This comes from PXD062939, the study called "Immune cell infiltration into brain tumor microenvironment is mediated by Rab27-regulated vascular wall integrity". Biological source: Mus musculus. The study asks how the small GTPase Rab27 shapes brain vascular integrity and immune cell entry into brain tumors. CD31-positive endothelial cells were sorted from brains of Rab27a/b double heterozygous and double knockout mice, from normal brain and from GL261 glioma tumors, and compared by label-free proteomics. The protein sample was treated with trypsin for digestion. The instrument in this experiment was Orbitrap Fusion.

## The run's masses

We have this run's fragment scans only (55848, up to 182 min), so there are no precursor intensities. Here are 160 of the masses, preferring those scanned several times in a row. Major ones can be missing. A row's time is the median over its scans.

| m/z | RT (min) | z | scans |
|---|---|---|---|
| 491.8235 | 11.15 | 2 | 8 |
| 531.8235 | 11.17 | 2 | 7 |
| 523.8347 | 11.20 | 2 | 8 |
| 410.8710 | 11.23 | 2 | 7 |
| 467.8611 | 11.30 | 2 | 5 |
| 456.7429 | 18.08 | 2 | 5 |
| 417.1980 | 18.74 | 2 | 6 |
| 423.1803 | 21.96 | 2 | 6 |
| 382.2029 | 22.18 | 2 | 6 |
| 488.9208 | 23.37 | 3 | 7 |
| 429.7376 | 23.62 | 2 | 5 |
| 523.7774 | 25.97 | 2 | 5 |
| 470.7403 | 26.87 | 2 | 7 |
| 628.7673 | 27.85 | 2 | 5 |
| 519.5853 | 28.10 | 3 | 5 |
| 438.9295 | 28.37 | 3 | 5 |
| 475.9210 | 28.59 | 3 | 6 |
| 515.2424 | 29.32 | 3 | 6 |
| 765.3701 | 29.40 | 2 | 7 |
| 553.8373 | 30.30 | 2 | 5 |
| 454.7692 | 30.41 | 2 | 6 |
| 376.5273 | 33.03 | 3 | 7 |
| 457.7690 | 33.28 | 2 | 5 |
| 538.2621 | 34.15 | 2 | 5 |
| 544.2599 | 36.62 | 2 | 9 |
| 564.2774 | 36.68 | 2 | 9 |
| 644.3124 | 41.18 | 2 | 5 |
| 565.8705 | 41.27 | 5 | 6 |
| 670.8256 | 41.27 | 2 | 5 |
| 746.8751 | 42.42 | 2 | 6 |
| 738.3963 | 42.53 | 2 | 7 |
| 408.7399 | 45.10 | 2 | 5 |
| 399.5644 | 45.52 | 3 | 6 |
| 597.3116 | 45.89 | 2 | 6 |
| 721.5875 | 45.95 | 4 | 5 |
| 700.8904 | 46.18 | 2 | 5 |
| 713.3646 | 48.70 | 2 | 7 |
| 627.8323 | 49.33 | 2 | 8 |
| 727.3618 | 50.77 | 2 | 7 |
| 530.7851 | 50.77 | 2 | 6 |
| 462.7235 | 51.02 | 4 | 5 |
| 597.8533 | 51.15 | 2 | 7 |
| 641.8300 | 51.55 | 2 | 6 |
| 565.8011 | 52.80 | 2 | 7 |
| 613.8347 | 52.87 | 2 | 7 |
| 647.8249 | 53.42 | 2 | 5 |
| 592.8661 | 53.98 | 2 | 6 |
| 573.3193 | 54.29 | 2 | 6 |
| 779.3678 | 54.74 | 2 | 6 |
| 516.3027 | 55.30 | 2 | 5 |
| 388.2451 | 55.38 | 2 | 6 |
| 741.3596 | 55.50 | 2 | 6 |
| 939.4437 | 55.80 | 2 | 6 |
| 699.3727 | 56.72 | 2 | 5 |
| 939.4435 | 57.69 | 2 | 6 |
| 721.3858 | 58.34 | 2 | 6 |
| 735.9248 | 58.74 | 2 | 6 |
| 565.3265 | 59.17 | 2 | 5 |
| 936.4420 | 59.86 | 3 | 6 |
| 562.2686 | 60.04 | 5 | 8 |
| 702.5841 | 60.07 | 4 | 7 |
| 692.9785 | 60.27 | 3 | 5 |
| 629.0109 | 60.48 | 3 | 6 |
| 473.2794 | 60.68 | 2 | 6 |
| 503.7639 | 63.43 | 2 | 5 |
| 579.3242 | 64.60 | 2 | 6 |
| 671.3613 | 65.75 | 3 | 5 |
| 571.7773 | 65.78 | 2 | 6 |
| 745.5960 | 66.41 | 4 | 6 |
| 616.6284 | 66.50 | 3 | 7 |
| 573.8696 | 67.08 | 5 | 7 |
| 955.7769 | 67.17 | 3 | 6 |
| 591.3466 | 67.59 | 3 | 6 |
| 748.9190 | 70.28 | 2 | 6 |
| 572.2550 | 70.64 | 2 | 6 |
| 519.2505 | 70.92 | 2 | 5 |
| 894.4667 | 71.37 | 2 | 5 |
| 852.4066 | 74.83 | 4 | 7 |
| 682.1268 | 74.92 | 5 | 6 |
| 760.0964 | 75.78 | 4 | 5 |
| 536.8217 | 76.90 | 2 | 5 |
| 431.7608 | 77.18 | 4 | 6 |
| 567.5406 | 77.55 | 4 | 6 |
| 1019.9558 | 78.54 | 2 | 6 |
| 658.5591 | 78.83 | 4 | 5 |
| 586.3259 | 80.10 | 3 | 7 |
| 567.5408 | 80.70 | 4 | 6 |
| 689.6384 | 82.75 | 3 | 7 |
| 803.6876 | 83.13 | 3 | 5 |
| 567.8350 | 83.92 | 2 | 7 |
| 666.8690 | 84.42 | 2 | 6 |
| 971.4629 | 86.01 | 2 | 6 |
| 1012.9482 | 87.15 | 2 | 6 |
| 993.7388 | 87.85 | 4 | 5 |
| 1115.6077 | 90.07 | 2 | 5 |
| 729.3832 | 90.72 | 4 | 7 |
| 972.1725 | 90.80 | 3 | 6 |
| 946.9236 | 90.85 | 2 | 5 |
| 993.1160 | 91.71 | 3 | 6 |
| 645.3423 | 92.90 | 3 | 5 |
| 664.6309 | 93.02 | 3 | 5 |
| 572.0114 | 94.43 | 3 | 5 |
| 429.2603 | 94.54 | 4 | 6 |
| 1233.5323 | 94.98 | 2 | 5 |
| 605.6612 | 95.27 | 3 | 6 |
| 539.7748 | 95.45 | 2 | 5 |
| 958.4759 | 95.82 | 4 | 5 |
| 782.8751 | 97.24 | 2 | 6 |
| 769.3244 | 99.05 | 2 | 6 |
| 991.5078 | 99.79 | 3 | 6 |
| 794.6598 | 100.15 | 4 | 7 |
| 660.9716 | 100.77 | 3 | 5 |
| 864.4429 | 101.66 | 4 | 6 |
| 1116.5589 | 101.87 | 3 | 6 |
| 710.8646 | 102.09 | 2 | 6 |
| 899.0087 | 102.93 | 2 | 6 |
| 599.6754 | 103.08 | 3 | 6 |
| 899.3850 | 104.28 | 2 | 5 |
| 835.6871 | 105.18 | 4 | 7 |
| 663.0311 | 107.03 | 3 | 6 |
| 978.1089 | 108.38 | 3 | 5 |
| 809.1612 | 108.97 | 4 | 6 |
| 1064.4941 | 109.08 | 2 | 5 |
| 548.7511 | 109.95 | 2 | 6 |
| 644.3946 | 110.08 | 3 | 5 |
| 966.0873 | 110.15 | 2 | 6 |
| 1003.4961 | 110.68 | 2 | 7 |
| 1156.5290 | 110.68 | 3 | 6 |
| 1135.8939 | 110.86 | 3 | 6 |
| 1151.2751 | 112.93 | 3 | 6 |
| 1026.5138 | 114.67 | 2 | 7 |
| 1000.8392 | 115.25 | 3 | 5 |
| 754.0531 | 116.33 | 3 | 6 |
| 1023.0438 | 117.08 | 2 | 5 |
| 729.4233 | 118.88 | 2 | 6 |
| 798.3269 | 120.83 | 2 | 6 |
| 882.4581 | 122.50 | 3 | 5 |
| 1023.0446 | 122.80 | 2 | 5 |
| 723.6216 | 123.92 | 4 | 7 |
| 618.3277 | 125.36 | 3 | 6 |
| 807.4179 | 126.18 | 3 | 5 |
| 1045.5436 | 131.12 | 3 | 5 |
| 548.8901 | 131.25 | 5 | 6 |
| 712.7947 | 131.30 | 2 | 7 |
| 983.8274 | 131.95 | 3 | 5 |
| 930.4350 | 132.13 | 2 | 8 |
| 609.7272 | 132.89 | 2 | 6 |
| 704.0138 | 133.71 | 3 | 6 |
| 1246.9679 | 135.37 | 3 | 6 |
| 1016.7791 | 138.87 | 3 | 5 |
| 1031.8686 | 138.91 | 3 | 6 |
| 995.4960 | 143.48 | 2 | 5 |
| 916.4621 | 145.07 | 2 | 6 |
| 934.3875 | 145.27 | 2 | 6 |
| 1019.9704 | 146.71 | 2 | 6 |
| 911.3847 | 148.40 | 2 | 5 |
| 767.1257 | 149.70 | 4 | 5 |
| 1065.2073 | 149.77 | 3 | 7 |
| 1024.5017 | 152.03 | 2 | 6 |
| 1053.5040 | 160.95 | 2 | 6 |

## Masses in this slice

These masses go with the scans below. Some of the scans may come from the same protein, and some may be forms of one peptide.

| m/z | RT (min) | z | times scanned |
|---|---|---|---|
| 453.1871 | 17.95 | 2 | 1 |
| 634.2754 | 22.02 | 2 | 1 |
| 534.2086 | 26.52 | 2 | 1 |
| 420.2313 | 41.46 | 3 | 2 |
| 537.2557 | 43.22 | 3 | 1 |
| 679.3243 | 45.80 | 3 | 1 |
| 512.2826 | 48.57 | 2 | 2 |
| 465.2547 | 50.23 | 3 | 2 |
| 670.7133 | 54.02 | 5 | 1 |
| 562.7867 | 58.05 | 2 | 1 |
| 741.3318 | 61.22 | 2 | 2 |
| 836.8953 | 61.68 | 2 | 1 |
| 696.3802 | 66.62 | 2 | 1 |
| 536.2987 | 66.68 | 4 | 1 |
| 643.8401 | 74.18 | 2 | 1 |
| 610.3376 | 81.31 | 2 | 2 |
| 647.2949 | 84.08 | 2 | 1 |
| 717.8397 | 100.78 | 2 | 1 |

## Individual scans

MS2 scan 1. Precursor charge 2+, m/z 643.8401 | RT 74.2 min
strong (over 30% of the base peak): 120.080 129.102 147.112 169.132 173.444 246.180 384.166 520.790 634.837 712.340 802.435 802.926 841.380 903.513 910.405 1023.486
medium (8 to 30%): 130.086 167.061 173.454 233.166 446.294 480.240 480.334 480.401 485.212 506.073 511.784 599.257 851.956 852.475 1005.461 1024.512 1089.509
Marked peaks:
- 903.513: y8
- 634.837: precursor-H2O^2
- 910.405: b8-H2O
- 147.112: y1
- 841.380: b7
- 712.340: b6
- 520.790: y9^2
- 246.180: y2
- 384.166: b3
- 129.102: y1-H2O
- 1023.486: b9-H2O
- 120.080: imm(F)
- 599.257: b5
- 130.086: y1-NH3
- 485.212: b4
- 446.294: y4
- 511.784: y9-H2O^2
Peptide call: [Formyl]-FAHTNIESLVK (prob. 0.85)

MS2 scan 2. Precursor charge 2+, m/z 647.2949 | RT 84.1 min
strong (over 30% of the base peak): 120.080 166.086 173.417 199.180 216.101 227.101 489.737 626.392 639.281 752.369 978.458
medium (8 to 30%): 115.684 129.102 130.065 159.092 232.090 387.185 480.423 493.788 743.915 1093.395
Marked peaks:
- 978.458: y8
- 639.281: y5
- 489.737: y8^2
- 120.080: imm(F)
- 752.369: b6
- 159.092: imm(W)
- 129.102: y1-H2O
Peptide call: WEPELPSC[+58.0055]FK (prob. 0.90)

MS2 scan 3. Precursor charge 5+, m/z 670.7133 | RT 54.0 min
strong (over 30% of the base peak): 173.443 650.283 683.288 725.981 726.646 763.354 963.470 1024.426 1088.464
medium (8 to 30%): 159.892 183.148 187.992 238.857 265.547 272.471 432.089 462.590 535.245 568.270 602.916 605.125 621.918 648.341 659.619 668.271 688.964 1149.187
Marked peaks:
- 725.981: b18^3
- 763.354: y7
- 963.470: y9
- 1088.464: b18^2
- 1024.426: b17^2
- 683.288: b17^3
- 621.918: b15^3
- 659.619: b16^3
- 602.916: b14^3
- 648.341: y6
- 535.245: y5
Peptide call: RGDEHHYQC[+58.0055]QVEHEGLAQPLTVDLDSSAR isolated at M+1 (prob. 0.90)

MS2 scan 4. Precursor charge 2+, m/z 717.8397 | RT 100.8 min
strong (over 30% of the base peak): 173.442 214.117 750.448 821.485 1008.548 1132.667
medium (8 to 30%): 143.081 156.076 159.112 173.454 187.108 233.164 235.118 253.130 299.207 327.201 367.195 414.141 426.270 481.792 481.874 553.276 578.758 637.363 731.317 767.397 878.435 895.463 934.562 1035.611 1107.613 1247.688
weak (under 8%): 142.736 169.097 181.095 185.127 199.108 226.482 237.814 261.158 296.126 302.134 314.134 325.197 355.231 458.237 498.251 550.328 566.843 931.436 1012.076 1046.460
Marked peaks:
- 253.130: y2
- 233.164: a2
- 731.317: y6
- 156.076: y1
- 414.141: y3
- 578.758: y10-H2O^2
- 235.118: y2-H2O
- 1046.460: y9
- 931.436: y8
- 261.158: b2
Peptide call: FIQDSIFGLC[+58.0055]PH (prob. 0.90)

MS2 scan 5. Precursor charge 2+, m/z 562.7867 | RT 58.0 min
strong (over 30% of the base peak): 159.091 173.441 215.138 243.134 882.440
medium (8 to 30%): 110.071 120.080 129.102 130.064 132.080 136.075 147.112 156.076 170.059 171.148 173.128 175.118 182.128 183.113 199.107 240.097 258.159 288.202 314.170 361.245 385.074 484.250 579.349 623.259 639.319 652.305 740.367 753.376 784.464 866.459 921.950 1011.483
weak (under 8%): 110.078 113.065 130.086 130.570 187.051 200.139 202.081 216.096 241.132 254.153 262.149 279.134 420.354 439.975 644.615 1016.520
Marked peaks:
- 882.440: y8
- 215.138: a2
- 243.134: b2
- 1011.483: y9
- 120.080: imm(F)
- 579.349: y5
- 740.367: y6
- 129.102: y1-H2O
- 314.170: b3
- 361.245: y3
- 147.112: y1
- 130.086: y1-NH3
Peptide call: IEAAC[+58.0055]FATIK (prob. 0.90)

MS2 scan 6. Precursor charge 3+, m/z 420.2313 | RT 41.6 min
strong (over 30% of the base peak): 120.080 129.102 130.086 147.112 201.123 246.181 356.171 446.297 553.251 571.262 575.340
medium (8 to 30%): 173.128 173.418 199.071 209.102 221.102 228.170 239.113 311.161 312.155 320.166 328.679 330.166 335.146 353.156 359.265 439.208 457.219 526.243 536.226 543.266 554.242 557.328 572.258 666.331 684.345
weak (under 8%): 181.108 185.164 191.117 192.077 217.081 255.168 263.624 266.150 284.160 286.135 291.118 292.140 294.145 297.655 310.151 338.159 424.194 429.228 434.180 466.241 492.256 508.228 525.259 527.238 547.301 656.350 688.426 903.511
Relative to scan 1, this peptide measures about 27.99 Da lighter. Shared peaks include scan 1's y1, y2, y4 and y8. Shifted by that mass: scan 1's b3 to 356.171, b4 to 457.219, b5 to 571.262, b6 to 684.345.
Marked peaks:
- 120.080: imm(F)
- 147.112: y1
- 446.297: y4
- 246.181: y2
- 571.262: b5
- 575.340: y5
- 553.251: b5-H2O
- 201.123: int SL
- 356.171: b3
- 130.086: y1-NH3
- 129.102: y1-H2O
- 173.128: int SL-CO
- 209.102: int AH
- 312.155: int IES-H2O
- 557.328: y5-H2O
- 439.208: b4-H2O
- 457.219: b4
- 684.345: b6
- 330.166: int IES
- 353.156: int HTN
- 359.265: y3
- 239.113: int HT
- 335.146: int HTN-H2O
- 543.266: a5
- 666.331: b6-H2O
- 199.071: int ES-H2O
- 221.102: int HT-H2O
- 228.170: y2-H2O
- 656.350: a6
- 338.159: b3-H2O
- 903.511: y8
- 310.151: int AHT
- 181.108: int AH-CO
- 424.194: int AHTN
- 217.081: int ES
- 286.135: b5^2
- 547.301: y10-H2O^2
- 191.117: a2
- 688.426: y6
- 466.241: int HTNI
- 292.140: int AHT-H2O
Peptide call: FAHTNIESLVK (prob. 0.99)

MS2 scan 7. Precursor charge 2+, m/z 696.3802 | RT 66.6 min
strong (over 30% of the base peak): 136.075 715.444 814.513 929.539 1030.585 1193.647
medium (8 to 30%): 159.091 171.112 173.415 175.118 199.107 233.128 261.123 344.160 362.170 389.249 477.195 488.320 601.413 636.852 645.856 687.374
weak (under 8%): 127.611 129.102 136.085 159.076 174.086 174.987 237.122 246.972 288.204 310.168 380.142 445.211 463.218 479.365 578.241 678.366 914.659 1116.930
Marked peaks:
- 1030.585: y9
- 1193.647: y10
- 929.539: y8
- 814.513: y7
- 715.444: y6
- 136.075: imm(Y)
- 171.112: a2
- 645.856: y11^2
- 233.128: int PY-CO
- 199.107: b2
- 488.320: y4
- 362.170: b3
- 389.249: y3
- 636.852: y11-H2O^2
- 477.195: int PYTD
- 261.123: int PY
- 344.160: b3-H2O
- 687.374: precursor-H2O^2
- 175.118: y1
- 463.218: b4
- 288.204: y2
- 380.142: int YTD
- 578.241: b5
- 445.211: b4-H2O
Peptide call: TPYTDVNIVTIR (prob. 0.99)

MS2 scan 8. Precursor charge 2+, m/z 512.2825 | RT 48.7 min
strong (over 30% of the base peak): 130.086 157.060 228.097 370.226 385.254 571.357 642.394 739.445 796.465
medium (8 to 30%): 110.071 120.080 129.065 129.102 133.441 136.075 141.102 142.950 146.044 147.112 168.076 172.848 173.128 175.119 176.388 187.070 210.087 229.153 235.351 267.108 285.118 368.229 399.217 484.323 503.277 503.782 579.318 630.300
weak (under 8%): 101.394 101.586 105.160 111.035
Marked peaks:
- 739.445: y7
- 571.357: y5
- 796.465: y8
- 385.254: y3
- 228.097: b2
- 370.226: y7^2
- 642.394: y6
- 157.060: b1
- 210.087: b2-H2O
- 484.323: y4
- 285.118: b3
- 175.119: y1
- 368.229: y3-NH3
- 503.782: precursor-H2O^2 iso1
- 503.277: precursor-H2O^2
- 129.065: a1
- 267.108: b3-H2O
Peptide call: [Formyl]-QAGPASVPLR (prob. 0.85)

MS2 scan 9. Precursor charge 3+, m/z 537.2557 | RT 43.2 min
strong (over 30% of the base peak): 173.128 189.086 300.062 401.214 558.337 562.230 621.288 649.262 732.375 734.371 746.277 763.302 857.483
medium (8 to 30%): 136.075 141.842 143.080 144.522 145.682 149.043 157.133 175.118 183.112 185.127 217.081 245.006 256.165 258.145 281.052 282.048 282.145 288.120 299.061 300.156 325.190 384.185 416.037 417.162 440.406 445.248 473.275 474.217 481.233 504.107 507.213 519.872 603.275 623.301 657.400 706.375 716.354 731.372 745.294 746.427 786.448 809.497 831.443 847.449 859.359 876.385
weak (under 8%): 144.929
Marked peaks:
- 763.302: y6
- 401.214: y3
- 734.371: b6
- 649.262: y5
- 621.288: b5
- 746.277: y6-NH3
- 562.230: y4
- 189.086: int ES-CO
- 175.118: y1
- 706.375: a6
- 217.081: int ES
- 847.449: b7
- 716.354: b6-H2O
- 384.185: y3-NH3
- 745.294: y6-H2O
- 876.385: y7
- 258.145: b2
- 603.275: b5-H2O
- 859.359: y7-NH3
- 474.217: b4
Peptide call: KESEFLLNSC[+58.0055]PER (prob. 0.90)

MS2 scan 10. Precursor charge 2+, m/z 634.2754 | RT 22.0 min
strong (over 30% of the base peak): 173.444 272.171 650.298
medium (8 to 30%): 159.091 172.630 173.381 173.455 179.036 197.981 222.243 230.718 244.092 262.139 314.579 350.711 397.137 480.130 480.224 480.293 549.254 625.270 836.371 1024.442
Marked peaks:
- 650.298: y6
- 836.371: y7
- 159.091: imm(W)
- 625.270: precursor-H2O^2
- 549.254: y5
- 262.139: y2
- 244.092: b2
- 1024.442: y9
Peptide call: QDSTWTSAEDK (prob. 0.99)

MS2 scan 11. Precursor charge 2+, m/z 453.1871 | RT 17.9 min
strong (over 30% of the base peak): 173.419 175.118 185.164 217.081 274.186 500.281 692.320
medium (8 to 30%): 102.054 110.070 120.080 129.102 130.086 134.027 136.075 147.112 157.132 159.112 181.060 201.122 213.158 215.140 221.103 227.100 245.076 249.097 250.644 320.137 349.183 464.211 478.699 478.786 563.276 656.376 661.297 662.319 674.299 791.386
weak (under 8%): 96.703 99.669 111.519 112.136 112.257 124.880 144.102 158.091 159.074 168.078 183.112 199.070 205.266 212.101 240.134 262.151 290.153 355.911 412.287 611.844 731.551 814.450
Marked peaks:
- 500.281: y4
- 217.081: a2
- 175.118: y1
- 274.186: y2
- 245.076: b2
- 661.297: y5
- 250.644: y4^2
- 102.054: imm(E)
- 158.091: y1-NH3
Peptide call: DEC[+58.0055]PEVR (prob. 0.90)

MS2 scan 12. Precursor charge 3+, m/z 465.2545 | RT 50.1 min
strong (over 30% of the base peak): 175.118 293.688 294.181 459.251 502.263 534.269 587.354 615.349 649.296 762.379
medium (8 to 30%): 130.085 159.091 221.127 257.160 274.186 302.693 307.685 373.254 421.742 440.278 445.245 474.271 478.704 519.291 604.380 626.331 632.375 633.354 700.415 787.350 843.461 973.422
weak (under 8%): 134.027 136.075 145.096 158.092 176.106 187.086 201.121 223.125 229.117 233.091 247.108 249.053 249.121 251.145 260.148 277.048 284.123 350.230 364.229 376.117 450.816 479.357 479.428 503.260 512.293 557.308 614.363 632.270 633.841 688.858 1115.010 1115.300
Marked peaks:
- 649.296: y5
- 615.349: b5-NH3
- 534.269: y4
- 459.251: precursor-H2O^3
- 175.118: y1
- 762.379: y6
- 502.263: b4-NH3
- 604.380: a5
- 633.354: y10^2
- 274.186: y2
- 632.375: b5
- 519.291: b4
- 373.254: y3
- 307.685: b5-H2O^2
- 421.742: b7-H2O^2
- 257.160: y2-NH3
- 445.245: b3-NH3
- 843.461: b7-NH3
- 277.048: int DC[+58.0055]
- 136.075: imm(Y)
- 614.363: b5-H2O
- 229.117: int ID
- 260.148: b4^2
- 223.125: b3-NH3^2
- 364.229: b6-H2O^2
- 249.053: int DC[+58.0055]-CO
- 376.117: int DC[+58.0055]V
- 632.270: y5-NH3
- 251.145: b4-H2O^2
- 158.092: y1-NH3
- 201.121: int ID-CO
Peptide call: QYK[+42.0470]GIIDC[+58.0055]VVR (prob. 0.40)

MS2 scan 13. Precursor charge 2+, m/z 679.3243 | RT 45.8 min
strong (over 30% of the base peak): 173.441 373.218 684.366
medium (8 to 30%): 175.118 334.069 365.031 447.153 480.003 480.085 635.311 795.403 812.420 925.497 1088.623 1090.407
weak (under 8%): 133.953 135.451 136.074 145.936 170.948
Marked peaks:
- 684.366: y6
- 373.218: y3
- 334.069: int GC[+58.0055]D
- 812.420: y7
- 175.118: y1
- 795.403: y7-NH3
- 925.497: y8
- 447.153: int GC[+58.0055]DL
Peptide call: VGC[+58.0055]DLQPVDPTR (prob. 0.90)

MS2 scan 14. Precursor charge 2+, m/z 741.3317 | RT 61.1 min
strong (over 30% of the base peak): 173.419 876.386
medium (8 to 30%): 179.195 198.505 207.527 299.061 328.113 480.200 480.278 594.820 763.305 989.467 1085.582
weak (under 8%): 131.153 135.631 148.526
Marked peaks:
- 876.386: y7
- 763.305: y6
- 989.467: y8
- 328.113: b3-H2O
Peptide call: ESEFLLNSC[+58.0055]PER (prob. 0.90)

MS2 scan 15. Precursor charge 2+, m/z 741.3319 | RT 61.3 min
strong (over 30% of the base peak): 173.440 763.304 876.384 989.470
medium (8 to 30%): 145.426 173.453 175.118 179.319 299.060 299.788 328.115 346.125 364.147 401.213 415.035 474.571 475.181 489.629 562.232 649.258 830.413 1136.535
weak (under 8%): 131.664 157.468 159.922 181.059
The same precursor as scan 14 and at about the same time. Shared peaks include that scan's y6, y7 and y8.
Marked peaks:
- 876.384: y7
- 763.304: y6
- 989.470: y8
- 328.115: b3-H2O
- 1136.535: y9
- 175.118: y1
- 475.181: b4-H2O
- 562.232: y4
- 649.258: y5
- 364.147: int SEF
- 346.125: b3
- 401.213: y3
Peptide call: ESEFLLNSC[+58.0055]PER (prob. 0.90)

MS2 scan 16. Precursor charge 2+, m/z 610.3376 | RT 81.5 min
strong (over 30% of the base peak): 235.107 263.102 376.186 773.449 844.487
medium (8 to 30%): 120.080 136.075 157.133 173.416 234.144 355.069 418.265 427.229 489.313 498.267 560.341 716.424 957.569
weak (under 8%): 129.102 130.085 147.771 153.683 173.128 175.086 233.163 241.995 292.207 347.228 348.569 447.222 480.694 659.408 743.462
Marked peaks:
- 235.107: a2
- 263.102: b2
- 773.449: y9
- 844.487: y10
- 376.186: b3
- 560.341: y6
- 234.144: y2
- 957.569: y11
- 120.080: imm(F)
- 716.424: y8
- 418.265: y4
- 447.222: b4
- 347.228: y3
- 659.408: y7
- 129.102: y1-H2O
- 130.085: y1-NH3
Peptide call: DFLAGGVAAAISK (prob. 0.99)

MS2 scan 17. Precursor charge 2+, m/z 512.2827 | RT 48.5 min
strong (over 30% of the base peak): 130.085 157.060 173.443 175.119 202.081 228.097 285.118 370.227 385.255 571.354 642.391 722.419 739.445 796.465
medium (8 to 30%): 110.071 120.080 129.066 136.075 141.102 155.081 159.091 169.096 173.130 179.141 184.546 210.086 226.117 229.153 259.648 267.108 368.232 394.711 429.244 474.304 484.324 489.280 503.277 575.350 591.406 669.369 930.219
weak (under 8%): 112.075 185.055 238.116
Same precursor as scan 8 and at about the same time. Shared peaks include scan 8's y1, y3, y4, y5, y6, y7, y7^2 and y8.
Marked peaks:
- 739.445: y7
- 796.465: y8
- 571.354: y5
- 385.255: y3
- 228.097: b2
- 370.227: y7^2
- 157.060: b1
- 642.391: y6
- 722.419: y7-NH3
- 175.119: y1
- 285.118: b3
- 210.086: b2-H2O
- 503.277: precursor-H2O^2
- 484.324: y4
- 267.108: b3-H2O
- 169.096: int PA
- 226.117: int AGP
- 368.232: y3-NH3
- 155.081: int GP
- 141.102: int PA-CO
- 129.066: a1
Peptide call: [Formyl]-QAGPASVPLR (prob. 0.85)

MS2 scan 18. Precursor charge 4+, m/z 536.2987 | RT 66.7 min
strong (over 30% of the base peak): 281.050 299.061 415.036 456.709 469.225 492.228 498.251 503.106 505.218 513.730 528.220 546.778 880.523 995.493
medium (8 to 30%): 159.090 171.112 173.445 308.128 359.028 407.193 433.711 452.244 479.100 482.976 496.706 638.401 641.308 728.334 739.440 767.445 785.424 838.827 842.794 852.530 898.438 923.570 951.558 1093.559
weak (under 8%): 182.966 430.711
Marked peaks:
- 546.778: y10^2
- 995.493: y9
- 498.251: y9^2
- 641.308: y5
- 898.438: y8
- 171.112: b2
- 739.440: b7
- 407.193: y3
- 728.334: y6
- 308.128: y2
- 452.244: b5-H2O
Peptide call: VALEGLRPTIPPGISPHVC[+58.0055]K (prob. 0.90)

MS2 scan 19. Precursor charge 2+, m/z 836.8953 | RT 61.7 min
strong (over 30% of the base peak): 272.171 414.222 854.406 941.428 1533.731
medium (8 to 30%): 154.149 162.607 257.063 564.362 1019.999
Marked peaks:
- 272.171: y2
- 854.406: y8
- 941.428: y9
Peptide call: GSC[+58.0055]VTLLSPSPEGDPR (prob. 0.60)

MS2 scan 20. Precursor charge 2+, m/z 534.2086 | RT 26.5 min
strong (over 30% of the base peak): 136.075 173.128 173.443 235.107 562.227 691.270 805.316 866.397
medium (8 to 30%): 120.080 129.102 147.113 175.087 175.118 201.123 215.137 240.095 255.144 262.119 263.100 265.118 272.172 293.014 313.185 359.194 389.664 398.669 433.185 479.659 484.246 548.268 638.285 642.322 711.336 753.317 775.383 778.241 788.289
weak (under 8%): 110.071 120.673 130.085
Marked peaks:
- 235.107: a2
- 805.316: y6
- 691.270: y5
- 562.227: y4
- 272.172: y2
- 433.185: y3
- 120.080: imm(F)
- 788.289: y6-NH3
- 175.118: y1
- 263.100: b2
- 255.144: y2-NH3
- 262.119: int FN
- 778.241: b6-H2O
Peptide call: DFNEEC[+58.0055]PR (prob. 0.90)

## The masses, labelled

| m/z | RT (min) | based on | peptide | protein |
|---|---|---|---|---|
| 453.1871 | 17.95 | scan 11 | DEC[+58.0055]PEVR | Ppp2r1a (or a close relative) |
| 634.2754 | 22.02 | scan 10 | QDSTWTSAEDK | Cr1l |
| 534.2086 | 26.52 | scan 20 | DFNEEC[+58.0055]PR | Ilk |
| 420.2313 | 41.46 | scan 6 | FAHTNIESLVK | Pdia3 |
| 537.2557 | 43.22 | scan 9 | KESEFLLNSC[+58.0055]PER | Fcgrt |
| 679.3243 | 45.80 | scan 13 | VGC[+58.0055]DLQPVDPTR | Eng |
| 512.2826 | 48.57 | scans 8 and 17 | [Formyl]-QAGPASVPLR | Pdia3 |
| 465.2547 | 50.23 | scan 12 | QYK[+42.0470]GIIDC[+58.0055]VVR (only a guess) | Slc25a5 (or a close relative), if the peptide is right |
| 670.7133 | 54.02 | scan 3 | RGDEHHYQC[+58.0055]QVEHEGLAQPLTVDLDSSAR isolated at M+1 | Fcgrt |
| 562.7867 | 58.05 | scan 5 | IEAAC[+58.0055]FATIK | Idh3a |
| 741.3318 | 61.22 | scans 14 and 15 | ESEFLLNSC[+58.0055]PER | Fcgrt |
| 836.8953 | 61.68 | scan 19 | GSC[+58.0055]VTLLSPSPEGDPR (uncertain) | Eng, if the peptide is right |
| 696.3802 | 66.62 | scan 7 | TPYTDVNIVTIR | Idh3a |
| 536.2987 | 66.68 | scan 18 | VALEGLRPTIPPGISPHVC[+58.0055]K | Ilk |
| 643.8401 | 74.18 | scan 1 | [Formyl]-FAHTNIESLVK | Pdia3 |
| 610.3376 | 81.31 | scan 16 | DFLAGGVAAAISK | Slc25a5 |
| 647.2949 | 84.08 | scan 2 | WEPELPSC[+58.0055]FK | Cr1l |
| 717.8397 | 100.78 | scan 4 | FIQDSIFGLC[+58.0055]PH | Pdia3 |

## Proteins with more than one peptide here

- Scans 1, 4, 6, 8 and 17: 3 peptides of Protein disulfide-isomerase A3 (Pdia3, P27773). These scans cover residues 131-140, 184-194 and 235-246 of its 505 residues.
- Scans 2 and 10: 2 peptides of Complement component receptor 1-like protein (Cr1l, Q64735). These scans cover residues 130-140 and 329-338 of its 483 residues.
- Scans 3, 9, 14 and 15: 3 peptides of IgG receptor FcRn large subunit p51 (Fcgrt, Q61559). These scans cover residues 173-185 and 267-295 of its 365 residues.
- Scans 5 and 7: 2 peptides of Isocitrate dehydrogenase [NAD] subunit alpha, mitochondrial (Idh3a, Q9D6R2). These scans cover residues 135-146 and 327-336 of its 366 residues.
- Scans 18 and 20: 2 peptides of Scaffold protein ILK (Ilk, O55222). These scans cover residues 234-241 and 404-423 of its 452 residues.